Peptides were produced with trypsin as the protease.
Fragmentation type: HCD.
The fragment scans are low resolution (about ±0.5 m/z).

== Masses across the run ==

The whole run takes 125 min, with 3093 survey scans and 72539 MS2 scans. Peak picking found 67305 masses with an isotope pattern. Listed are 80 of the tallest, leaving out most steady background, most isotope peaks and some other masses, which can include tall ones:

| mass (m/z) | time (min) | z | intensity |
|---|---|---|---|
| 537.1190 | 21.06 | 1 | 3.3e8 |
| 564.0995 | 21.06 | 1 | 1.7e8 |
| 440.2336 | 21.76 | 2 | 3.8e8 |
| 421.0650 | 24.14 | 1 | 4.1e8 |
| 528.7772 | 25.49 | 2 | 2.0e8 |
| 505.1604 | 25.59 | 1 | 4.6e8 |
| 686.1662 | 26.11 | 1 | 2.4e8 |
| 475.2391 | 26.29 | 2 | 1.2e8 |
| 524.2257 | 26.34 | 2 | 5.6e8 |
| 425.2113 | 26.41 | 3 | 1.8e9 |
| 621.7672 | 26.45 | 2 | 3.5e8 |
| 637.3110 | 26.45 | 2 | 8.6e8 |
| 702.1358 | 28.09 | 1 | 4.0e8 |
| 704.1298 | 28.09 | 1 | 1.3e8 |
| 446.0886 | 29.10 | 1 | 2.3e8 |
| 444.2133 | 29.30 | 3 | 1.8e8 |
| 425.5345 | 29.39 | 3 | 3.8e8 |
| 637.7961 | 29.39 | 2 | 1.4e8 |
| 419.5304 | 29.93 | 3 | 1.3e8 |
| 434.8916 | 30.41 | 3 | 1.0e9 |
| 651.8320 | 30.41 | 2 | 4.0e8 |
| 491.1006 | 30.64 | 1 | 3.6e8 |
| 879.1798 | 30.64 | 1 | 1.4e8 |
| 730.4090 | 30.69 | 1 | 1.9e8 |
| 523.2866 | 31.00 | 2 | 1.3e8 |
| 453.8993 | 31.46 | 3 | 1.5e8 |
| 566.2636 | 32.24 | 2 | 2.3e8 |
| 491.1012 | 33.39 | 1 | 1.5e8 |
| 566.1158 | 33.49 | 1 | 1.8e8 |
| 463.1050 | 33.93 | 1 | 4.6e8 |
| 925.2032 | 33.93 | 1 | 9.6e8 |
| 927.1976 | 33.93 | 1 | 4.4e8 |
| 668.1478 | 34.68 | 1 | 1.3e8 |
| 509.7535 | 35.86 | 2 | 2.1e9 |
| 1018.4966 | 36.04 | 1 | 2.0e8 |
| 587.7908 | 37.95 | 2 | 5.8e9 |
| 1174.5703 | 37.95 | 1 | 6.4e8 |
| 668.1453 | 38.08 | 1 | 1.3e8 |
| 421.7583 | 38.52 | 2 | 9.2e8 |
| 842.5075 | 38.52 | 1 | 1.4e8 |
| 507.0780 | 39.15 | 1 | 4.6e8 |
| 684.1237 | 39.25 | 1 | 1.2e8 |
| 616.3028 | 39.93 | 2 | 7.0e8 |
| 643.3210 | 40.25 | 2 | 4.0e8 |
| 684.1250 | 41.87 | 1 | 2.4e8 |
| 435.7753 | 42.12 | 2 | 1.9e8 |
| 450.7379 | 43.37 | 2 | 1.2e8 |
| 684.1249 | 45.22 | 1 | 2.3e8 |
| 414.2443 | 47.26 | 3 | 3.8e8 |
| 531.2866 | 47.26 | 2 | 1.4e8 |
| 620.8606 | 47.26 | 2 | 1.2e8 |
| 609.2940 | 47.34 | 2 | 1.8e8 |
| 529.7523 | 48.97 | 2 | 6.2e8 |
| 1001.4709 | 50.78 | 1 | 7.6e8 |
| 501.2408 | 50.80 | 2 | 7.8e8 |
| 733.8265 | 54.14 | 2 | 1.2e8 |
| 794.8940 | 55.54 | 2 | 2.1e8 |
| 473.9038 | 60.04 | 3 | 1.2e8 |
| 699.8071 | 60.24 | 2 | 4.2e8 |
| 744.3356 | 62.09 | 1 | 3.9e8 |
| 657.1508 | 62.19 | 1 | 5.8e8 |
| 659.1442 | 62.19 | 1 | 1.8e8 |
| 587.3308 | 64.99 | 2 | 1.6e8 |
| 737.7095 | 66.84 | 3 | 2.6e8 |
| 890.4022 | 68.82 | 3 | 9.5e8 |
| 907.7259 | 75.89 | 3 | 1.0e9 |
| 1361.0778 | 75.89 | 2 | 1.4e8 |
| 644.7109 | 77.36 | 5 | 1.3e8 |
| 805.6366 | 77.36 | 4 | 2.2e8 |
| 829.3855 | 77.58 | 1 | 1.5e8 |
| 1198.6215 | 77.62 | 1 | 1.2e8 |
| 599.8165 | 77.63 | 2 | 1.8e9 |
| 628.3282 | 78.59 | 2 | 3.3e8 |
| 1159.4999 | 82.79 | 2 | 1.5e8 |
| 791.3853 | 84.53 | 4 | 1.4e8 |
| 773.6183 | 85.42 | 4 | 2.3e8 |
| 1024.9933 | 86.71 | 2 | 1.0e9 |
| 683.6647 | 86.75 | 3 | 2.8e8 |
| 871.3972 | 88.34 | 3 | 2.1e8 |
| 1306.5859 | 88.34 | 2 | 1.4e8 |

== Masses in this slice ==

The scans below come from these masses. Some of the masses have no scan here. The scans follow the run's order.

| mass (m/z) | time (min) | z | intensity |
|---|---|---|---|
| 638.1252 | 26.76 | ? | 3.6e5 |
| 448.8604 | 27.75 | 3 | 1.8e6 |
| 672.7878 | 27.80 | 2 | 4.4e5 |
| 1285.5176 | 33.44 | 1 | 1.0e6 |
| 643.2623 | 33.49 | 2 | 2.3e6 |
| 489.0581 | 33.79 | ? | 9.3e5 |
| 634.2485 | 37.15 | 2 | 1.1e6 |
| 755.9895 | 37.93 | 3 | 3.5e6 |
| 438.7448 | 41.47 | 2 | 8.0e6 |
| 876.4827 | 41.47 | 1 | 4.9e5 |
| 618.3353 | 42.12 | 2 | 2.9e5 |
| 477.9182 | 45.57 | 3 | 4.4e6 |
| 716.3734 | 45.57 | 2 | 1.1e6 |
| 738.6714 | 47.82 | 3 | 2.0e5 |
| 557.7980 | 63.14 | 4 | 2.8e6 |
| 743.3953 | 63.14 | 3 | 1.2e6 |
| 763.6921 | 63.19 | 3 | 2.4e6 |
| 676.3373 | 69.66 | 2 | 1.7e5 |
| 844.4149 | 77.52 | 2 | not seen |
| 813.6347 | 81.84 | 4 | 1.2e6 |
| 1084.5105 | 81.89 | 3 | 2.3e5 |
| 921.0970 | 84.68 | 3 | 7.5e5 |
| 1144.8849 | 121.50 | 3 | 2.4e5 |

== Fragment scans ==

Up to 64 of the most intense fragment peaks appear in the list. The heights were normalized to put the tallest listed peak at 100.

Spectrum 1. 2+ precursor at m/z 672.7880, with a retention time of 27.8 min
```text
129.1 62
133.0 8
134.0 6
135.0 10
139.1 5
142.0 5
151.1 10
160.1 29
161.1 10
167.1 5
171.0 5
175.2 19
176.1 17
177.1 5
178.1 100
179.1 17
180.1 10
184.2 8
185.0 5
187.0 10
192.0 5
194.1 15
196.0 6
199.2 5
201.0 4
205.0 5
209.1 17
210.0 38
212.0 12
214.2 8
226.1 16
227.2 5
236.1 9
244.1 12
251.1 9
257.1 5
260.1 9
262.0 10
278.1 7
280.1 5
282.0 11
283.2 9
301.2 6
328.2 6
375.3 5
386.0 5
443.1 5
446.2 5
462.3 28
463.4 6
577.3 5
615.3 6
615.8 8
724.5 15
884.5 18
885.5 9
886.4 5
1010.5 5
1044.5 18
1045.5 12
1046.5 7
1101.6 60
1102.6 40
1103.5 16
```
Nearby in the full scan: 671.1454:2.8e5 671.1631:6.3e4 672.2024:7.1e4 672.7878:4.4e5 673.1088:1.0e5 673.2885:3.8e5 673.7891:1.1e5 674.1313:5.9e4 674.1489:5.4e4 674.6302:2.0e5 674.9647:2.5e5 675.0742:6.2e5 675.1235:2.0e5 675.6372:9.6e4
Match: DKGC(+57.02)C(+57.02)FDSTVR
Estimated probability: 99%
Fragment ions:
175.2 y1+
375.3 y3+
462.3 y4+
577.3 y5+
724.5 y6+
884.5 y7+
1044.5 y8+
1101.6 y9+
615.3 y10++
244.1 b2+
301.2 b3+
257.1 y2-NH3+
226.1 b2-H2O+
463.4 y4+ M+1
885.5 y7+ M+1
1045.5 y8+ M+1
1102.6 y9+ M+1

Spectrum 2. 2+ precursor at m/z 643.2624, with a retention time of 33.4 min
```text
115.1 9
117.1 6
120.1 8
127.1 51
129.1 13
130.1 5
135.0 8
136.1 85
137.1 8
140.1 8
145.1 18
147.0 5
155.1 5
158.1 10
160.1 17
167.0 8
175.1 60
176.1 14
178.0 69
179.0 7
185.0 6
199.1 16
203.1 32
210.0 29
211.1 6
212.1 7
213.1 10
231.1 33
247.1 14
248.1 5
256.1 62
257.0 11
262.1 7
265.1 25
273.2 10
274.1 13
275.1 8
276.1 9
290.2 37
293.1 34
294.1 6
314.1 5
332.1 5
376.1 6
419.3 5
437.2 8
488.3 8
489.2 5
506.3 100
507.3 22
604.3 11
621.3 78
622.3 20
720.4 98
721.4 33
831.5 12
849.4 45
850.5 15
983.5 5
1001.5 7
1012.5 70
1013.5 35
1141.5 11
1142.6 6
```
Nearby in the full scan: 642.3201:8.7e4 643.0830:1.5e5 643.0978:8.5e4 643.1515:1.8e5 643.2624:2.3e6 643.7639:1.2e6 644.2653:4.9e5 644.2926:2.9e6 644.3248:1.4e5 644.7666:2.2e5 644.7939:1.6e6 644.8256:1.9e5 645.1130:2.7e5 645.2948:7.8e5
Match: (+43.01)-TEYEVDSEDR
Estimated probability: 90%
Fragment ions:
175.1 y1+
290.2 y2+
506.3 y4+
621.3 y5+
720.4 y6+
849.4 y7+
1012.5 y8+
1141.5 y9+
145.1 b1+
274.1 b2+
437.2 b3+
158.1 y1-NH3+
273.2 y2-NH3+
488.3 y4-H2O+
604.3 y5-NH3+
256.1 b2-H2O+
117.1 a1+
136.1 immonium Y
507.3 y4+ M+1
622.3 y5+ M+1
721.4 y6+ M+1
850.5 y7+ M+1
1013.5 y8+ M+1
1142.6 y9+ M+1

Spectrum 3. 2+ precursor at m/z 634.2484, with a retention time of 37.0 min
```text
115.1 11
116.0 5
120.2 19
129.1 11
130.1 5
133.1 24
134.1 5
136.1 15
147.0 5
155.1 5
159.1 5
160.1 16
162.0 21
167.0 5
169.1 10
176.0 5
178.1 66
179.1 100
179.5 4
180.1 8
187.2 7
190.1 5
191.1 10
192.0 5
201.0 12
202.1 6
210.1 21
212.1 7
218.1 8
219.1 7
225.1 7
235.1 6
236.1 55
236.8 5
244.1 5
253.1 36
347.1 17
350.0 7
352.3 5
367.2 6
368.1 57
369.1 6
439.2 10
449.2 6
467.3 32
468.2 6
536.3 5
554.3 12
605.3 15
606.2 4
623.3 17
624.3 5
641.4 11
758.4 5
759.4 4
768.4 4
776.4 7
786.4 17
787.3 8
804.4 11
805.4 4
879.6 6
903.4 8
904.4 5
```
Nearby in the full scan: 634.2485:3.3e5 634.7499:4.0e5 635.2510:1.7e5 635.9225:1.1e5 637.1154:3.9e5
Match: DHDVSSYVEGC(+57.02)
Estimated probability: 99%
Fragment ions:
179.1 y1+
236.1 y2+
253.1 b2+
368.1 b3+
467.3 b4+
554.3 b5+
641.4 b6+
804.4 b7+
903.4 b8+
162.0 y1-NH3+
218.1 y2-H2O+
347.1 y3-H2O+
235.1 b2-H2O+
449.2 b4-H2O+
536.3 b5-H2O+
623.3 b6-H2O+
786.4 b7-H2O+
225.1 a2+
439.2 a4+
776.4 a7+
136.1 immonium Y
369.1 b3+ M+1
468.2 b4+ M+1
624.3 b6-H2O+ M+1
787.3 b7-H2O+ M+1
805.4 b7+ M+1
904.4 b8+ M+1

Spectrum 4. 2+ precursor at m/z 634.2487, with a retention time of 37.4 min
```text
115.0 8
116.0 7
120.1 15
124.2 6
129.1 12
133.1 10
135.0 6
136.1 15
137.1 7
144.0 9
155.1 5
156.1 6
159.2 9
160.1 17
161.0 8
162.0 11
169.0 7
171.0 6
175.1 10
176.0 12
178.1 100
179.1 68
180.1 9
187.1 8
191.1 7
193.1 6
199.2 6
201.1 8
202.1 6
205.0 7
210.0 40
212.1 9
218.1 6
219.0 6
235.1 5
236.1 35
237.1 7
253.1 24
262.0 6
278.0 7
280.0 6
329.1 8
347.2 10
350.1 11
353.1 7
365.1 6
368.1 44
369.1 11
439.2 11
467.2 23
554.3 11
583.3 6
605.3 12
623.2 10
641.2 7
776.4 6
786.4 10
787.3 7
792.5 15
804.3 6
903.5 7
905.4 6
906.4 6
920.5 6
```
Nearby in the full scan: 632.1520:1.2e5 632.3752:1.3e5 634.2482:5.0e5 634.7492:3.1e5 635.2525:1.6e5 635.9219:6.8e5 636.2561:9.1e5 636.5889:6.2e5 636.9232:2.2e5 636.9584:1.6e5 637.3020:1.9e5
Same precursor as scan 3 and at about the same time. Shared peaks include that scan's b3+, b4+, b5+, b6+, b7+, b8+, y1+ and y2+.
Match: DHDVSSYVEGC(+57.02)
Estimated probability: 99%
Fragment ions:
179.1 y1+
236.1 y2+
365.1 y3+
253.1 b2+
368.1 b3+
467.2 b4+
554.3 b5+
641.2 b6+
804.3 b7+
903.5 b8+
218.1 y2-H2O+
347.2 y3-H2O+
235.1 b2-H2O+
350.1 b3-H2O+
623.2 b6-H2O+
786.4 b7-H2O+
439.2 a4+
776.4 a7+
136.1 immonium Y
369.1 b3+ M+1

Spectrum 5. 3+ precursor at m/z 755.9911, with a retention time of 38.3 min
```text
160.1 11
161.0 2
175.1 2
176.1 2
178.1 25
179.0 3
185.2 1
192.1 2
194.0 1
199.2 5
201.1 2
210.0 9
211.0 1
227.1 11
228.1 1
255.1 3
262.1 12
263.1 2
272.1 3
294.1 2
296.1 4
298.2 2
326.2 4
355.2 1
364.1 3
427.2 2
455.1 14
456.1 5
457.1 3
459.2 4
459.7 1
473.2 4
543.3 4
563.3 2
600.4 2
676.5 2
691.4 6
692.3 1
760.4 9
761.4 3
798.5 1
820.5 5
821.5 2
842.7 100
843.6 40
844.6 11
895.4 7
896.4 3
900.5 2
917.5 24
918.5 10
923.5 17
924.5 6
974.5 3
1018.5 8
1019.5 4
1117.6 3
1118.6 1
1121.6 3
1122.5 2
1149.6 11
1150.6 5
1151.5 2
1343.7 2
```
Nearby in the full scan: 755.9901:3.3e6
Match: DRVD(+57.02)C(+57.02)GYPEVTPEQC(+57.02)NNR
Estimated probability: 45%
Runners-up: (+57.02)-DRVDC(+57.02)GYPEVTPEQC(+57.02)NNR, 20%; D(+57.02)RVDC(+57.02)GYPEVTPEQC(+57.02)NNR, 5%
The site of the modification is ambiguous.
Fragment ions (best match):
563.3 y4+
691.4 y5+
820.5 y6+
917.5 y7+
459.2 y7++
1018.5 y8+
1117.6 y9+
1343.7 y11+
543.3 b4+
760.4 b6+
923.5 b7+
1149.6 b9+
255.1 b2-NH3+
895.4 a7+
692.3 y5+ M+1
761.4 b6+ M+1
821.5 y6+ M+1
918.5 y7+ M+1
924.5 b7+ M+1
1019.5 y8+ M+1
1118.6 y9+ M+1
1150.6 b9+ M+1

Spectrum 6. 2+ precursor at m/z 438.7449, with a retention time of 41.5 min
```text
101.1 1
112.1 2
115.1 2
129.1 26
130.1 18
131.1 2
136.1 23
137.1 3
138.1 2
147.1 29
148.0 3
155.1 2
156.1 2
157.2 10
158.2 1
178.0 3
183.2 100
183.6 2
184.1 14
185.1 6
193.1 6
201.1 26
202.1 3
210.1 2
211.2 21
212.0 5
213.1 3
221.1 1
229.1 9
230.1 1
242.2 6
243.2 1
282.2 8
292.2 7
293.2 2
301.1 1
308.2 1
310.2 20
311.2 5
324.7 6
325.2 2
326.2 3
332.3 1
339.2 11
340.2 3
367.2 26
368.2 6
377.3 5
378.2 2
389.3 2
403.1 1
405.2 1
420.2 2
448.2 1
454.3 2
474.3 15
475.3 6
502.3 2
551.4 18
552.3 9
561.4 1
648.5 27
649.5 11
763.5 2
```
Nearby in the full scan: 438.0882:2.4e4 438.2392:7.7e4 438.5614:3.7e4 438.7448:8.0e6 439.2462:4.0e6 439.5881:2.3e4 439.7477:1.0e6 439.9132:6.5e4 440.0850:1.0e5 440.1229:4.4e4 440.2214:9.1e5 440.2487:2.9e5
Match: LDPIAGYK
Estimated probability: 99%
Fragment ions:
147.1 y1+
310.2 y2+
367.2 y3+
551.4 y5+
648.5 y6+
324.7 y6++
763.5 y7+
229.1 b2+
326.2 b3+
129.1 y1-H2O+
292.2 y2-H2O+
211.2 b2-H2O+
201.1 a2+
136.1 immonium Y
368.2 y3+ M+1
649.5 y6+ M+1

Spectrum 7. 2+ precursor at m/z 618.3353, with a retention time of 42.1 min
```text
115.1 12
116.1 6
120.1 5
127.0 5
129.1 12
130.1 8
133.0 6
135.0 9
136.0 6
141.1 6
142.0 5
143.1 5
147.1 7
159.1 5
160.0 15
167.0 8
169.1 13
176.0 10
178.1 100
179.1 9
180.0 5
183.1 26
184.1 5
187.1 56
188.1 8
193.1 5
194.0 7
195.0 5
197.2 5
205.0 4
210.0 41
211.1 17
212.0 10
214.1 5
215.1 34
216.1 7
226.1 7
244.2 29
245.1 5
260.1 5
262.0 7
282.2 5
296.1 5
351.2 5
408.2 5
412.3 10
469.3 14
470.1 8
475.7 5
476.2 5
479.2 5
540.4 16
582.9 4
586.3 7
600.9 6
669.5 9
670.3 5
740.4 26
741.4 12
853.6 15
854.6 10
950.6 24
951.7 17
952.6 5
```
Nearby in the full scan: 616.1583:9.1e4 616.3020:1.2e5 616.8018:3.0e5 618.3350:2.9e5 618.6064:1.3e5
Match: DVAPLAEAGPAPK
Estimated probability: 99%
Fragment ions:
147.1 y1+
244.2 y2+
412.3 y4+
469.3 y5+
540.4 y6+
669.5 y7+
740.4 y8+
853.6 y9+
950.6 y10+
215.1 b2+
129.1 y1-H2O+
197.2 b2-H2O+
187.1 a2+
670.3 y7+ M+1
741.4 y8+ M+1
854.6 y9+ M+1
951.7 y10+ M+1

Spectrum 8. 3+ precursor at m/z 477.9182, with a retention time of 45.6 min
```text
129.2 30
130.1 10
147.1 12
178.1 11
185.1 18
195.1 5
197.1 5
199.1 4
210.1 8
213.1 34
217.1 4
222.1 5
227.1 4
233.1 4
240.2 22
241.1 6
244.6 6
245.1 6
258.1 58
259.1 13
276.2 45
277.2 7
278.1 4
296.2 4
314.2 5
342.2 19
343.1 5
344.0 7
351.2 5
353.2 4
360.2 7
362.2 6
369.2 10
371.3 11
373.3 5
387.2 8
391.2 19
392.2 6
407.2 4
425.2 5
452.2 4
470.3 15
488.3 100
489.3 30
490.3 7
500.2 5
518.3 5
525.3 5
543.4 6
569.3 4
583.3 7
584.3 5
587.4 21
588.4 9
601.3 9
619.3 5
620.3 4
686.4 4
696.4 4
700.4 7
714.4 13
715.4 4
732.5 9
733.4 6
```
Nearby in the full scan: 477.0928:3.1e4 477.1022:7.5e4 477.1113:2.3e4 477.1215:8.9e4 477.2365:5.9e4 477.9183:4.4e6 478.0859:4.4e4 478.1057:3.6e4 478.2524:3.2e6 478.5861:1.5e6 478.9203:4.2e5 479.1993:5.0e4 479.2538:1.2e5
Match: EKETMIIVPDEK
Estimated probability: 98%
Fragment ions:
147.1 y1+
276.2 y2+
391.2 y3+
587.4 y5+
700.4 y6+
258.1 b2+
387.2 b3+
619.3 b5+
732.5 b6+
129.2 y1-H2O+
373.3 y3-H2O+
569.3 y5-H2O+
240.2 b2-H2O+
369.2 b3-H2O+
601.3 b5-H2O+
714.4 b6-H2O+
470.3 b4-H2O+ or y4-H2O+
488.3 y4+ or b4+
392.2 y3+ M+1
588.4 y5+ M+1

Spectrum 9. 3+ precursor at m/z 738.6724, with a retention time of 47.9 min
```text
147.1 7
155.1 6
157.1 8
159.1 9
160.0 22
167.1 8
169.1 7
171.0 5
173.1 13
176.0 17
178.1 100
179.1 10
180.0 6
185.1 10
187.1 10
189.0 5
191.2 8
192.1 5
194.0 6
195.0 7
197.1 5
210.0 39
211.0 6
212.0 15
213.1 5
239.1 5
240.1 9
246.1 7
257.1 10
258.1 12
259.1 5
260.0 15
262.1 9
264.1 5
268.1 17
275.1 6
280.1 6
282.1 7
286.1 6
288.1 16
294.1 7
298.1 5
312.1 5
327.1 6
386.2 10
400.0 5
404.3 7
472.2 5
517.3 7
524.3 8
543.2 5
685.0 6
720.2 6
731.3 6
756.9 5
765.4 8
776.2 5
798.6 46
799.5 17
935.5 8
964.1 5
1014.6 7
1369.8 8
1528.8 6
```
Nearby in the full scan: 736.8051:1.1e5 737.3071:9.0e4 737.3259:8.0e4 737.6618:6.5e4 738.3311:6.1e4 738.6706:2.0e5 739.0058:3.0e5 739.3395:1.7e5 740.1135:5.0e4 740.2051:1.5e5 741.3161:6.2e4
Match: N(+0.98)GDPSTLC(+57.02)SGDSSHPALLEQK
Estimated probability: 98%
Fragment ions:
147.1 y1+
275.1 y2+
404.3 y3+
517.3 y4+
798.6 y7+
935.5 y8+
685.0 y13++
1528.8 y14+
964.1 y18++
173.1 b2+
288.1 b3+
472.2 b5+
257.1 y2-H2O+
258.1 y2-NH3+
386.2 y3-H2O+
155.1 b2-H2O+
260.0 a3+
799.5 y7+ M+1

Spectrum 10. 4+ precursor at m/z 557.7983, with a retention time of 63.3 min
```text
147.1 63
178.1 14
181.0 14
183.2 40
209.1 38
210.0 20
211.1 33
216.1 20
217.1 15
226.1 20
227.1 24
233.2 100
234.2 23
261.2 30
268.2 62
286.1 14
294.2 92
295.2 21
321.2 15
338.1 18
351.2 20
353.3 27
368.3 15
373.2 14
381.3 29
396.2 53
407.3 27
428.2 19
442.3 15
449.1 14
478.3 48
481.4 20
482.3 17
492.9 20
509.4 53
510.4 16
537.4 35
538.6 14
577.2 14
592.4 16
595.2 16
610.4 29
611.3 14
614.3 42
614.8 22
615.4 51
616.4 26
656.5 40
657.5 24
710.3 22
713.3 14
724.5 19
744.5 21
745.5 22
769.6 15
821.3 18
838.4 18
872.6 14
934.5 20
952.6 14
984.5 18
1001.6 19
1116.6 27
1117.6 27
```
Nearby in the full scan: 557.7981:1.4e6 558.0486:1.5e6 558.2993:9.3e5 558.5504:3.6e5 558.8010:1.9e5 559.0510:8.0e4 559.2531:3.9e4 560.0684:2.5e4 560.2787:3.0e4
Match: FIKPLGLTNQDEQEHALFK
Estimated probability: 99%
Fragment ions:
147.1 y1+
294.2 y2+
407.3 y3+
478.3 y4+
615.4 y5+
744.5 y6+
1001.6 y8+
1116.6 y9+
261.2 b2+
656.5 b6+
769.6 b7+
492.9 b9++
233.2 a2+
373.2 y9+++ or y6++
614.3 b11++ or y16+++
616.4 y5+ M+1

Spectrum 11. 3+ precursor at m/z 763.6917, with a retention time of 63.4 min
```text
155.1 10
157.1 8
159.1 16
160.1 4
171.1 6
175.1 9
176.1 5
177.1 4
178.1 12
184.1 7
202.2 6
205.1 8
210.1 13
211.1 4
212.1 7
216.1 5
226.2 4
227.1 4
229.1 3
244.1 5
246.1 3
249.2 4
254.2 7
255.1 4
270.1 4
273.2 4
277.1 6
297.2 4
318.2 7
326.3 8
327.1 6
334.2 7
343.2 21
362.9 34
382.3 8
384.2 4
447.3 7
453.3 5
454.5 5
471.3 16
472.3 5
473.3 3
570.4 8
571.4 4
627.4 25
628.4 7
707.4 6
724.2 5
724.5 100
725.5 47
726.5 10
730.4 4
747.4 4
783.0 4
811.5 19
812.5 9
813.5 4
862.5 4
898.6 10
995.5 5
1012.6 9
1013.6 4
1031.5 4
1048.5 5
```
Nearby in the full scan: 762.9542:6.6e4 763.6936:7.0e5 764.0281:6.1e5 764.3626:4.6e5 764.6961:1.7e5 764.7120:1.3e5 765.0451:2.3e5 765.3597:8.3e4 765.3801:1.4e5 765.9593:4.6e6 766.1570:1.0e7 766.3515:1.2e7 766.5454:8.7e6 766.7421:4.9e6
Match: IGFEWNEDGAGTNSSPGVQPAR
Estimated probability: 99%
Fragment ions:
175.1 y1+
246.1 y2+
343.2 y3+
471.3 y4+
570.4 y5+
627.4 y6+
724.5 y7+
362.9 y7++
811.5 y8+
898.6 y9+
1012.6 y10+
171.1 b2+
318.2 b3+
447.3 b4+
747.4 b6+
1048.5 b9+
326.3 y3-NH3+
453.3 y4-H2O+
730.4 b6-NH3+
1031.5 b9-NH3+
159.1 immonium W
472.3 y4+ M+1
628.4 y6+ M+1
725.5 y7+ M+1
812.5 y8+ M+1

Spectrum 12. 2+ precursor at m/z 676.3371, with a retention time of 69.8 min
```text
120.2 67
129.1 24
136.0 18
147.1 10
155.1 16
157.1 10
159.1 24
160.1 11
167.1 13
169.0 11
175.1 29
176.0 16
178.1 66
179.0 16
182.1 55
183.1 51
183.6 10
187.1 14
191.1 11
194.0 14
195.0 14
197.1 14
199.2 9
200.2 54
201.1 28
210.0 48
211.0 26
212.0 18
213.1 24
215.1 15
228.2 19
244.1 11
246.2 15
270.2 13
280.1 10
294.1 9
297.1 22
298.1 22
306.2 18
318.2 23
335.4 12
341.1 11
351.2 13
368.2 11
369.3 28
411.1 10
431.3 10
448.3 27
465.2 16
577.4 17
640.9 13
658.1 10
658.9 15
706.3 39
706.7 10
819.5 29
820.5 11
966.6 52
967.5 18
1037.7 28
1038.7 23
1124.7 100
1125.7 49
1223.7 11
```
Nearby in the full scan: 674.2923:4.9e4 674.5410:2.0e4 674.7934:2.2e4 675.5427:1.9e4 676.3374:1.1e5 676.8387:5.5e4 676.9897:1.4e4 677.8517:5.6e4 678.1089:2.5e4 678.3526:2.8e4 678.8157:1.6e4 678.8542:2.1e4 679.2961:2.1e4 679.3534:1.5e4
Match: QVSAFLEEIC(+57.02)R
Estimated probability: 99%
Fragment ions:
175.1 y1+
448.3 y3+
577.4 y4+
706.3 y5+
819.5 y6+
966.6 y7+
1037.7 y8+
1124.7 y9+
1223.7 y10+
228.2 b2+
318.2 y2-NH3+
431.3 y3-NH3+
298.1 b3-NH3+
368.2 b4-H2O+
369.3 b4-NH3+
200.2 a2+
120.2 immonium F
820.5 y6+ M+1
967.5 y7+ M+1
1038.7 y8+ M+1
1125.7 y9+ M+1

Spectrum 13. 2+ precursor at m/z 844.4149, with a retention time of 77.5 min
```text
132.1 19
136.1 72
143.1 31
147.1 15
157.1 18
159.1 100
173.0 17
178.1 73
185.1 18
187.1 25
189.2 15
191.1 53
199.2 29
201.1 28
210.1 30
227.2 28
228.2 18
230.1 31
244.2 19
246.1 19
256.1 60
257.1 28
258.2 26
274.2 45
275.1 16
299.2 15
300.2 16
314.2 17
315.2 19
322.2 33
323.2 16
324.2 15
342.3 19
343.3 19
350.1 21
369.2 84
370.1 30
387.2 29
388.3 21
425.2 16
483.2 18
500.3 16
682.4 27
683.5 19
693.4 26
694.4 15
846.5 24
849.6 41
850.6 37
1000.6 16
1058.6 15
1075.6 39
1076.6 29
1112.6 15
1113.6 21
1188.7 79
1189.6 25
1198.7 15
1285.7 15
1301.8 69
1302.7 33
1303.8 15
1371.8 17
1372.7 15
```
Match: WSLLLNDRDEEQGI
Estimated probability: 99%
Fragment ions:
132.1 y1+
189.2 y2+
846.5 y7+
1075.6 y9+
1188.7 y10+
1301.8 y11+
274.2 b2+
387.2 b3+
500.3 b4+
1113.6 b9+
1371.8 b11+
299.2 y3-H2O+
300.2 y3-NH3+
1058.6 y9-NH3+
369.2 b3-H2O+
246.1 a2+
370.1 b3-H2O+ M+1
1076.6 y9+ M+1
1189.6 y10+ M+1
1302.7 y11+ M+1
1372.7 b11+ M+1

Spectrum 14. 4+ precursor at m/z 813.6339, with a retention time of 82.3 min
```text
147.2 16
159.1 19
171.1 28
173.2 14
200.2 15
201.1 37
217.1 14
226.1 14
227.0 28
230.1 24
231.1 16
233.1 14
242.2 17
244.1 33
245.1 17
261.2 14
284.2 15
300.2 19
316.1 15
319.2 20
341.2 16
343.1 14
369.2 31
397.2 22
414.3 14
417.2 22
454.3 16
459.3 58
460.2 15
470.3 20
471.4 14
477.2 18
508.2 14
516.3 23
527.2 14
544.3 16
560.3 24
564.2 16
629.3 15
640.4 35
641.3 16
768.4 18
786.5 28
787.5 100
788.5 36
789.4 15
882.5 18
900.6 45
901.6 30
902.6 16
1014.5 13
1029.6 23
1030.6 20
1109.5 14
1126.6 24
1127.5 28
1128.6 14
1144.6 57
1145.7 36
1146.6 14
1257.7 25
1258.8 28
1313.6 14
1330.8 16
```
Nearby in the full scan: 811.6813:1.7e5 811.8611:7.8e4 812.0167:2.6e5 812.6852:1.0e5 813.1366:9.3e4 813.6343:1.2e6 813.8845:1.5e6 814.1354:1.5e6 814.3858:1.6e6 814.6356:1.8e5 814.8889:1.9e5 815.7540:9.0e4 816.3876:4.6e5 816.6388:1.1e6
Match: KDPEGLFLQDNIVAEFSVDENGHM(+15.99)C(+57.02)ATAK
Estimated probability: 90%
Fragment ions:
147.2 y1+
319.2 y3+
244.1 b2+
341.2 b3+
171.1 b3++
470.3 b4+
527.2 b5+
640.4 b6+
787.5 b7+
900.6 b8+
1257.7 b11+
629.3 b11++
200.2 y2-H2O+
226.1 b2-H2O+
882.5 b8-H2O+
1126.6 b10-NH3+
641.3 b6+ M+1
788.5 b7+ M+1
901.6 b8+ M+1

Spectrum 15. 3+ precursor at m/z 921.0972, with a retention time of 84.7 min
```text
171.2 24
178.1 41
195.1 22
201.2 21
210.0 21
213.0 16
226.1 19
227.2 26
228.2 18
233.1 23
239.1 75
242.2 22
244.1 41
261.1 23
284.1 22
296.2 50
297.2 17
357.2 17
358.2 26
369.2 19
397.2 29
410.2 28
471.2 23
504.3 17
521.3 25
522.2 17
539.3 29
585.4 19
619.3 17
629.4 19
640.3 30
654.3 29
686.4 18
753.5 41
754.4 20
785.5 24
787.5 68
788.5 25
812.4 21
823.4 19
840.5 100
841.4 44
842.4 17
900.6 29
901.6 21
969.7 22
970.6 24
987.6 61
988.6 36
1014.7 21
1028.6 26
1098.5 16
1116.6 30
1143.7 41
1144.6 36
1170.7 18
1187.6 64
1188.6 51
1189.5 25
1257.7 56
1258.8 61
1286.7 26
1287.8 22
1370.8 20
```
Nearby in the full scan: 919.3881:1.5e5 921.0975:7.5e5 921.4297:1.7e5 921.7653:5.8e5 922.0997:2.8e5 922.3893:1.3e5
Match: QVFESLHM(+15.99)DPYDLTVDSLDVHAGR picked at isotope +1
Estimated probability: 35%
Runners-up: LGAAAGSGGAAGFGATAGLSN(+0.98)FSMGQSGTMR, 10%; LGAAAGSGGAAGFGATAGLSNFSMGQSGTMR picked at isotope +1, 10%
Fragment ions (best match):
539.3 y5+
654.3 y6+
969.7 y9+
585.4 y11++
753.5 y20+++
504.3 b4+
296.2 b5++
357.2 b3-H2O+
358.2 b3-NH3+
823.4 b7-H2O+
787.5 b13-H2O++
521.3 y5-H2O+ or y14+++
686.4 b6-H2O+ or y18+++

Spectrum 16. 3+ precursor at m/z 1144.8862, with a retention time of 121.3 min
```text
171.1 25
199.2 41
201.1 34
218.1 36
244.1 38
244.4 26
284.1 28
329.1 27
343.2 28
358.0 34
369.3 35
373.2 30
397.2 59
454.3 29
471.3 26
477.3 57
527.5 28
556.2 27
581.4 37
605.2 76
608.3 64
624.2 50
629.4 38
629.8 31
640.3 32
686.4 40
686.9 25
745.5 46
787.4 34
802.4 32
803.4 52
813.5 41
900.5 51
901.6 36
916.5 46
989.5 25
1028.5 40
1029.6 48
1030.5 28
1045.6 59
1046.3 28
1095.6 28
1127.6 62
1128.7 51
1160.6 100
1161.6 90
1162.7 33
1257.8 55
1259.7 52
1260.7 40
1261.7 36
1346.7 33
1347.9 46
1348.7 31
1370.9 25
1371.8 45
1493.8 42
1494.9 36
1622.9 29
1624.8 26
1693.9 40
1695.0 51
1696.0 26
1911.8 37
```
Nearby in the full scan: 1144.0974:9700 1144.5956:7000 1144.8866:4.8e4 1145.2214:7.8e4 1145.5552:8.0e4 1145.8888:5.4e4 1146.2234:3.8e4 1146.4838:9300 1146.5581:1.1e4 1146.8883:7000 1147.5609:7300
Match: KDPEGLFLQDNIVAE(+57.02)FSVDENGHMSATAKGR
Estimated probability: 20%
Runners-up: KDPEGLFLQDNIVAEFSVD(+57.02)ENGHMSATAKGR, 5%
The site of the modification is ambiguous.
Fragment ions (best match):
244.1 b2+
171.1 b3++
527.5 b5+
640.3 b6+
787.4 b7+
900.5 b8+
1028.5 b9+
1257.8 b11+
629.4 b11++
1370.9 b12+
343.2 y3-NH3+
901.6 b8+ M+1

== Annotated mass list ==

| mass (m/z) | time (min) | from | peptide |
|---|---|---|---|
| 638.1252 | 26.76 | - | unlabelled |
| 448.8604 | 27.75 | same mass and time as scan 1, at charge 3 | DKGC(+57.02)C(+57.02)FDSTVR |
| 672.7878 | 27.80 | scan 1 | DKGC(+57.02)C(+57.02)FDSTVR |
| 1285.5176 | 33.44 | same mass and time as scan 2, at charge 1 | (+43.01)-TEYEVDSEDR |
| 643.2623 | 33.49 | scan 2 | (+43.01)-TEYEVDSEDR |
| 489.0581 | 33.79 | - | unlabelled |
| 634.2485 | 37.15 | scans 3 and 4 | DHDVSSYVEGC(+57.02) |
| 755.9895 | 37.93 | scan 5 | DRVD(+57.02)C(+57.02)GYPEVTPEQC(+57.02)NNR (only a guess) |
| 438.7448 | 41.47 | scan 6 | LDPIAGYK |
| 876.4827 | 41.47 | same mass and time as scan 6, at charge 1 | LDPIAGYK |
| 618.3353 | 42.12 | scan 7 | DVAPLAEAGPAPK |
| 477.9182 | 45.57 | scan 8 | EKETMIIVPDEK |
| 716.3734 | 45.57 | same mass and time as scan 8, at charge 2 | EKETMIIVPDEK |
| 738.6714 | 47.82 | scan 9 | N(+0.98)GDPSTLC(+57.02)SGDSSHPALLEQK |
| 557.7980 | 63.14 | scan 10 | FIKPLGLTNQDEQEHALFK |
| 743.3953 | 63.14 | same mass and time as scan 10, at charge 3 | FIKPLGLTNQDEQEHALFK |
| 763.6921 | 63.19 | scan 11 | IGFEWNEDGAGTNSSPGVQPAR |
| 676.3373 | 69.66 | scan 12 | QVSAFLEEIC(+57.02)R |
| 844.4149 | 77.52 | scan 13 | WSLLLNDRDEEQGI |
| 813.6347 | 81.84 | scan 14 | KDPEGLFLQDNIVAEFSVDENGHM(+15.99)C(+57.02)ATAK |
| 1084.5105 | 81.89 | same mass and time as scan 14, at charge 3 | KDPEGLFLQDNIVAEFSVDENGHM(+15.99)C(+57.02)ATAK |
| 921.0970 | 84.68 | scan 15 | QVFESLHM(+15.99)DPYDLTVDSLDVHAGR picked at isotope +1 (only a guess) |
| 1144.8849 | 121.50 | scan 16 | KDPEGLFLQDNIVAE(+57.02)FSVDENGHMSATAKGR (only a guess) |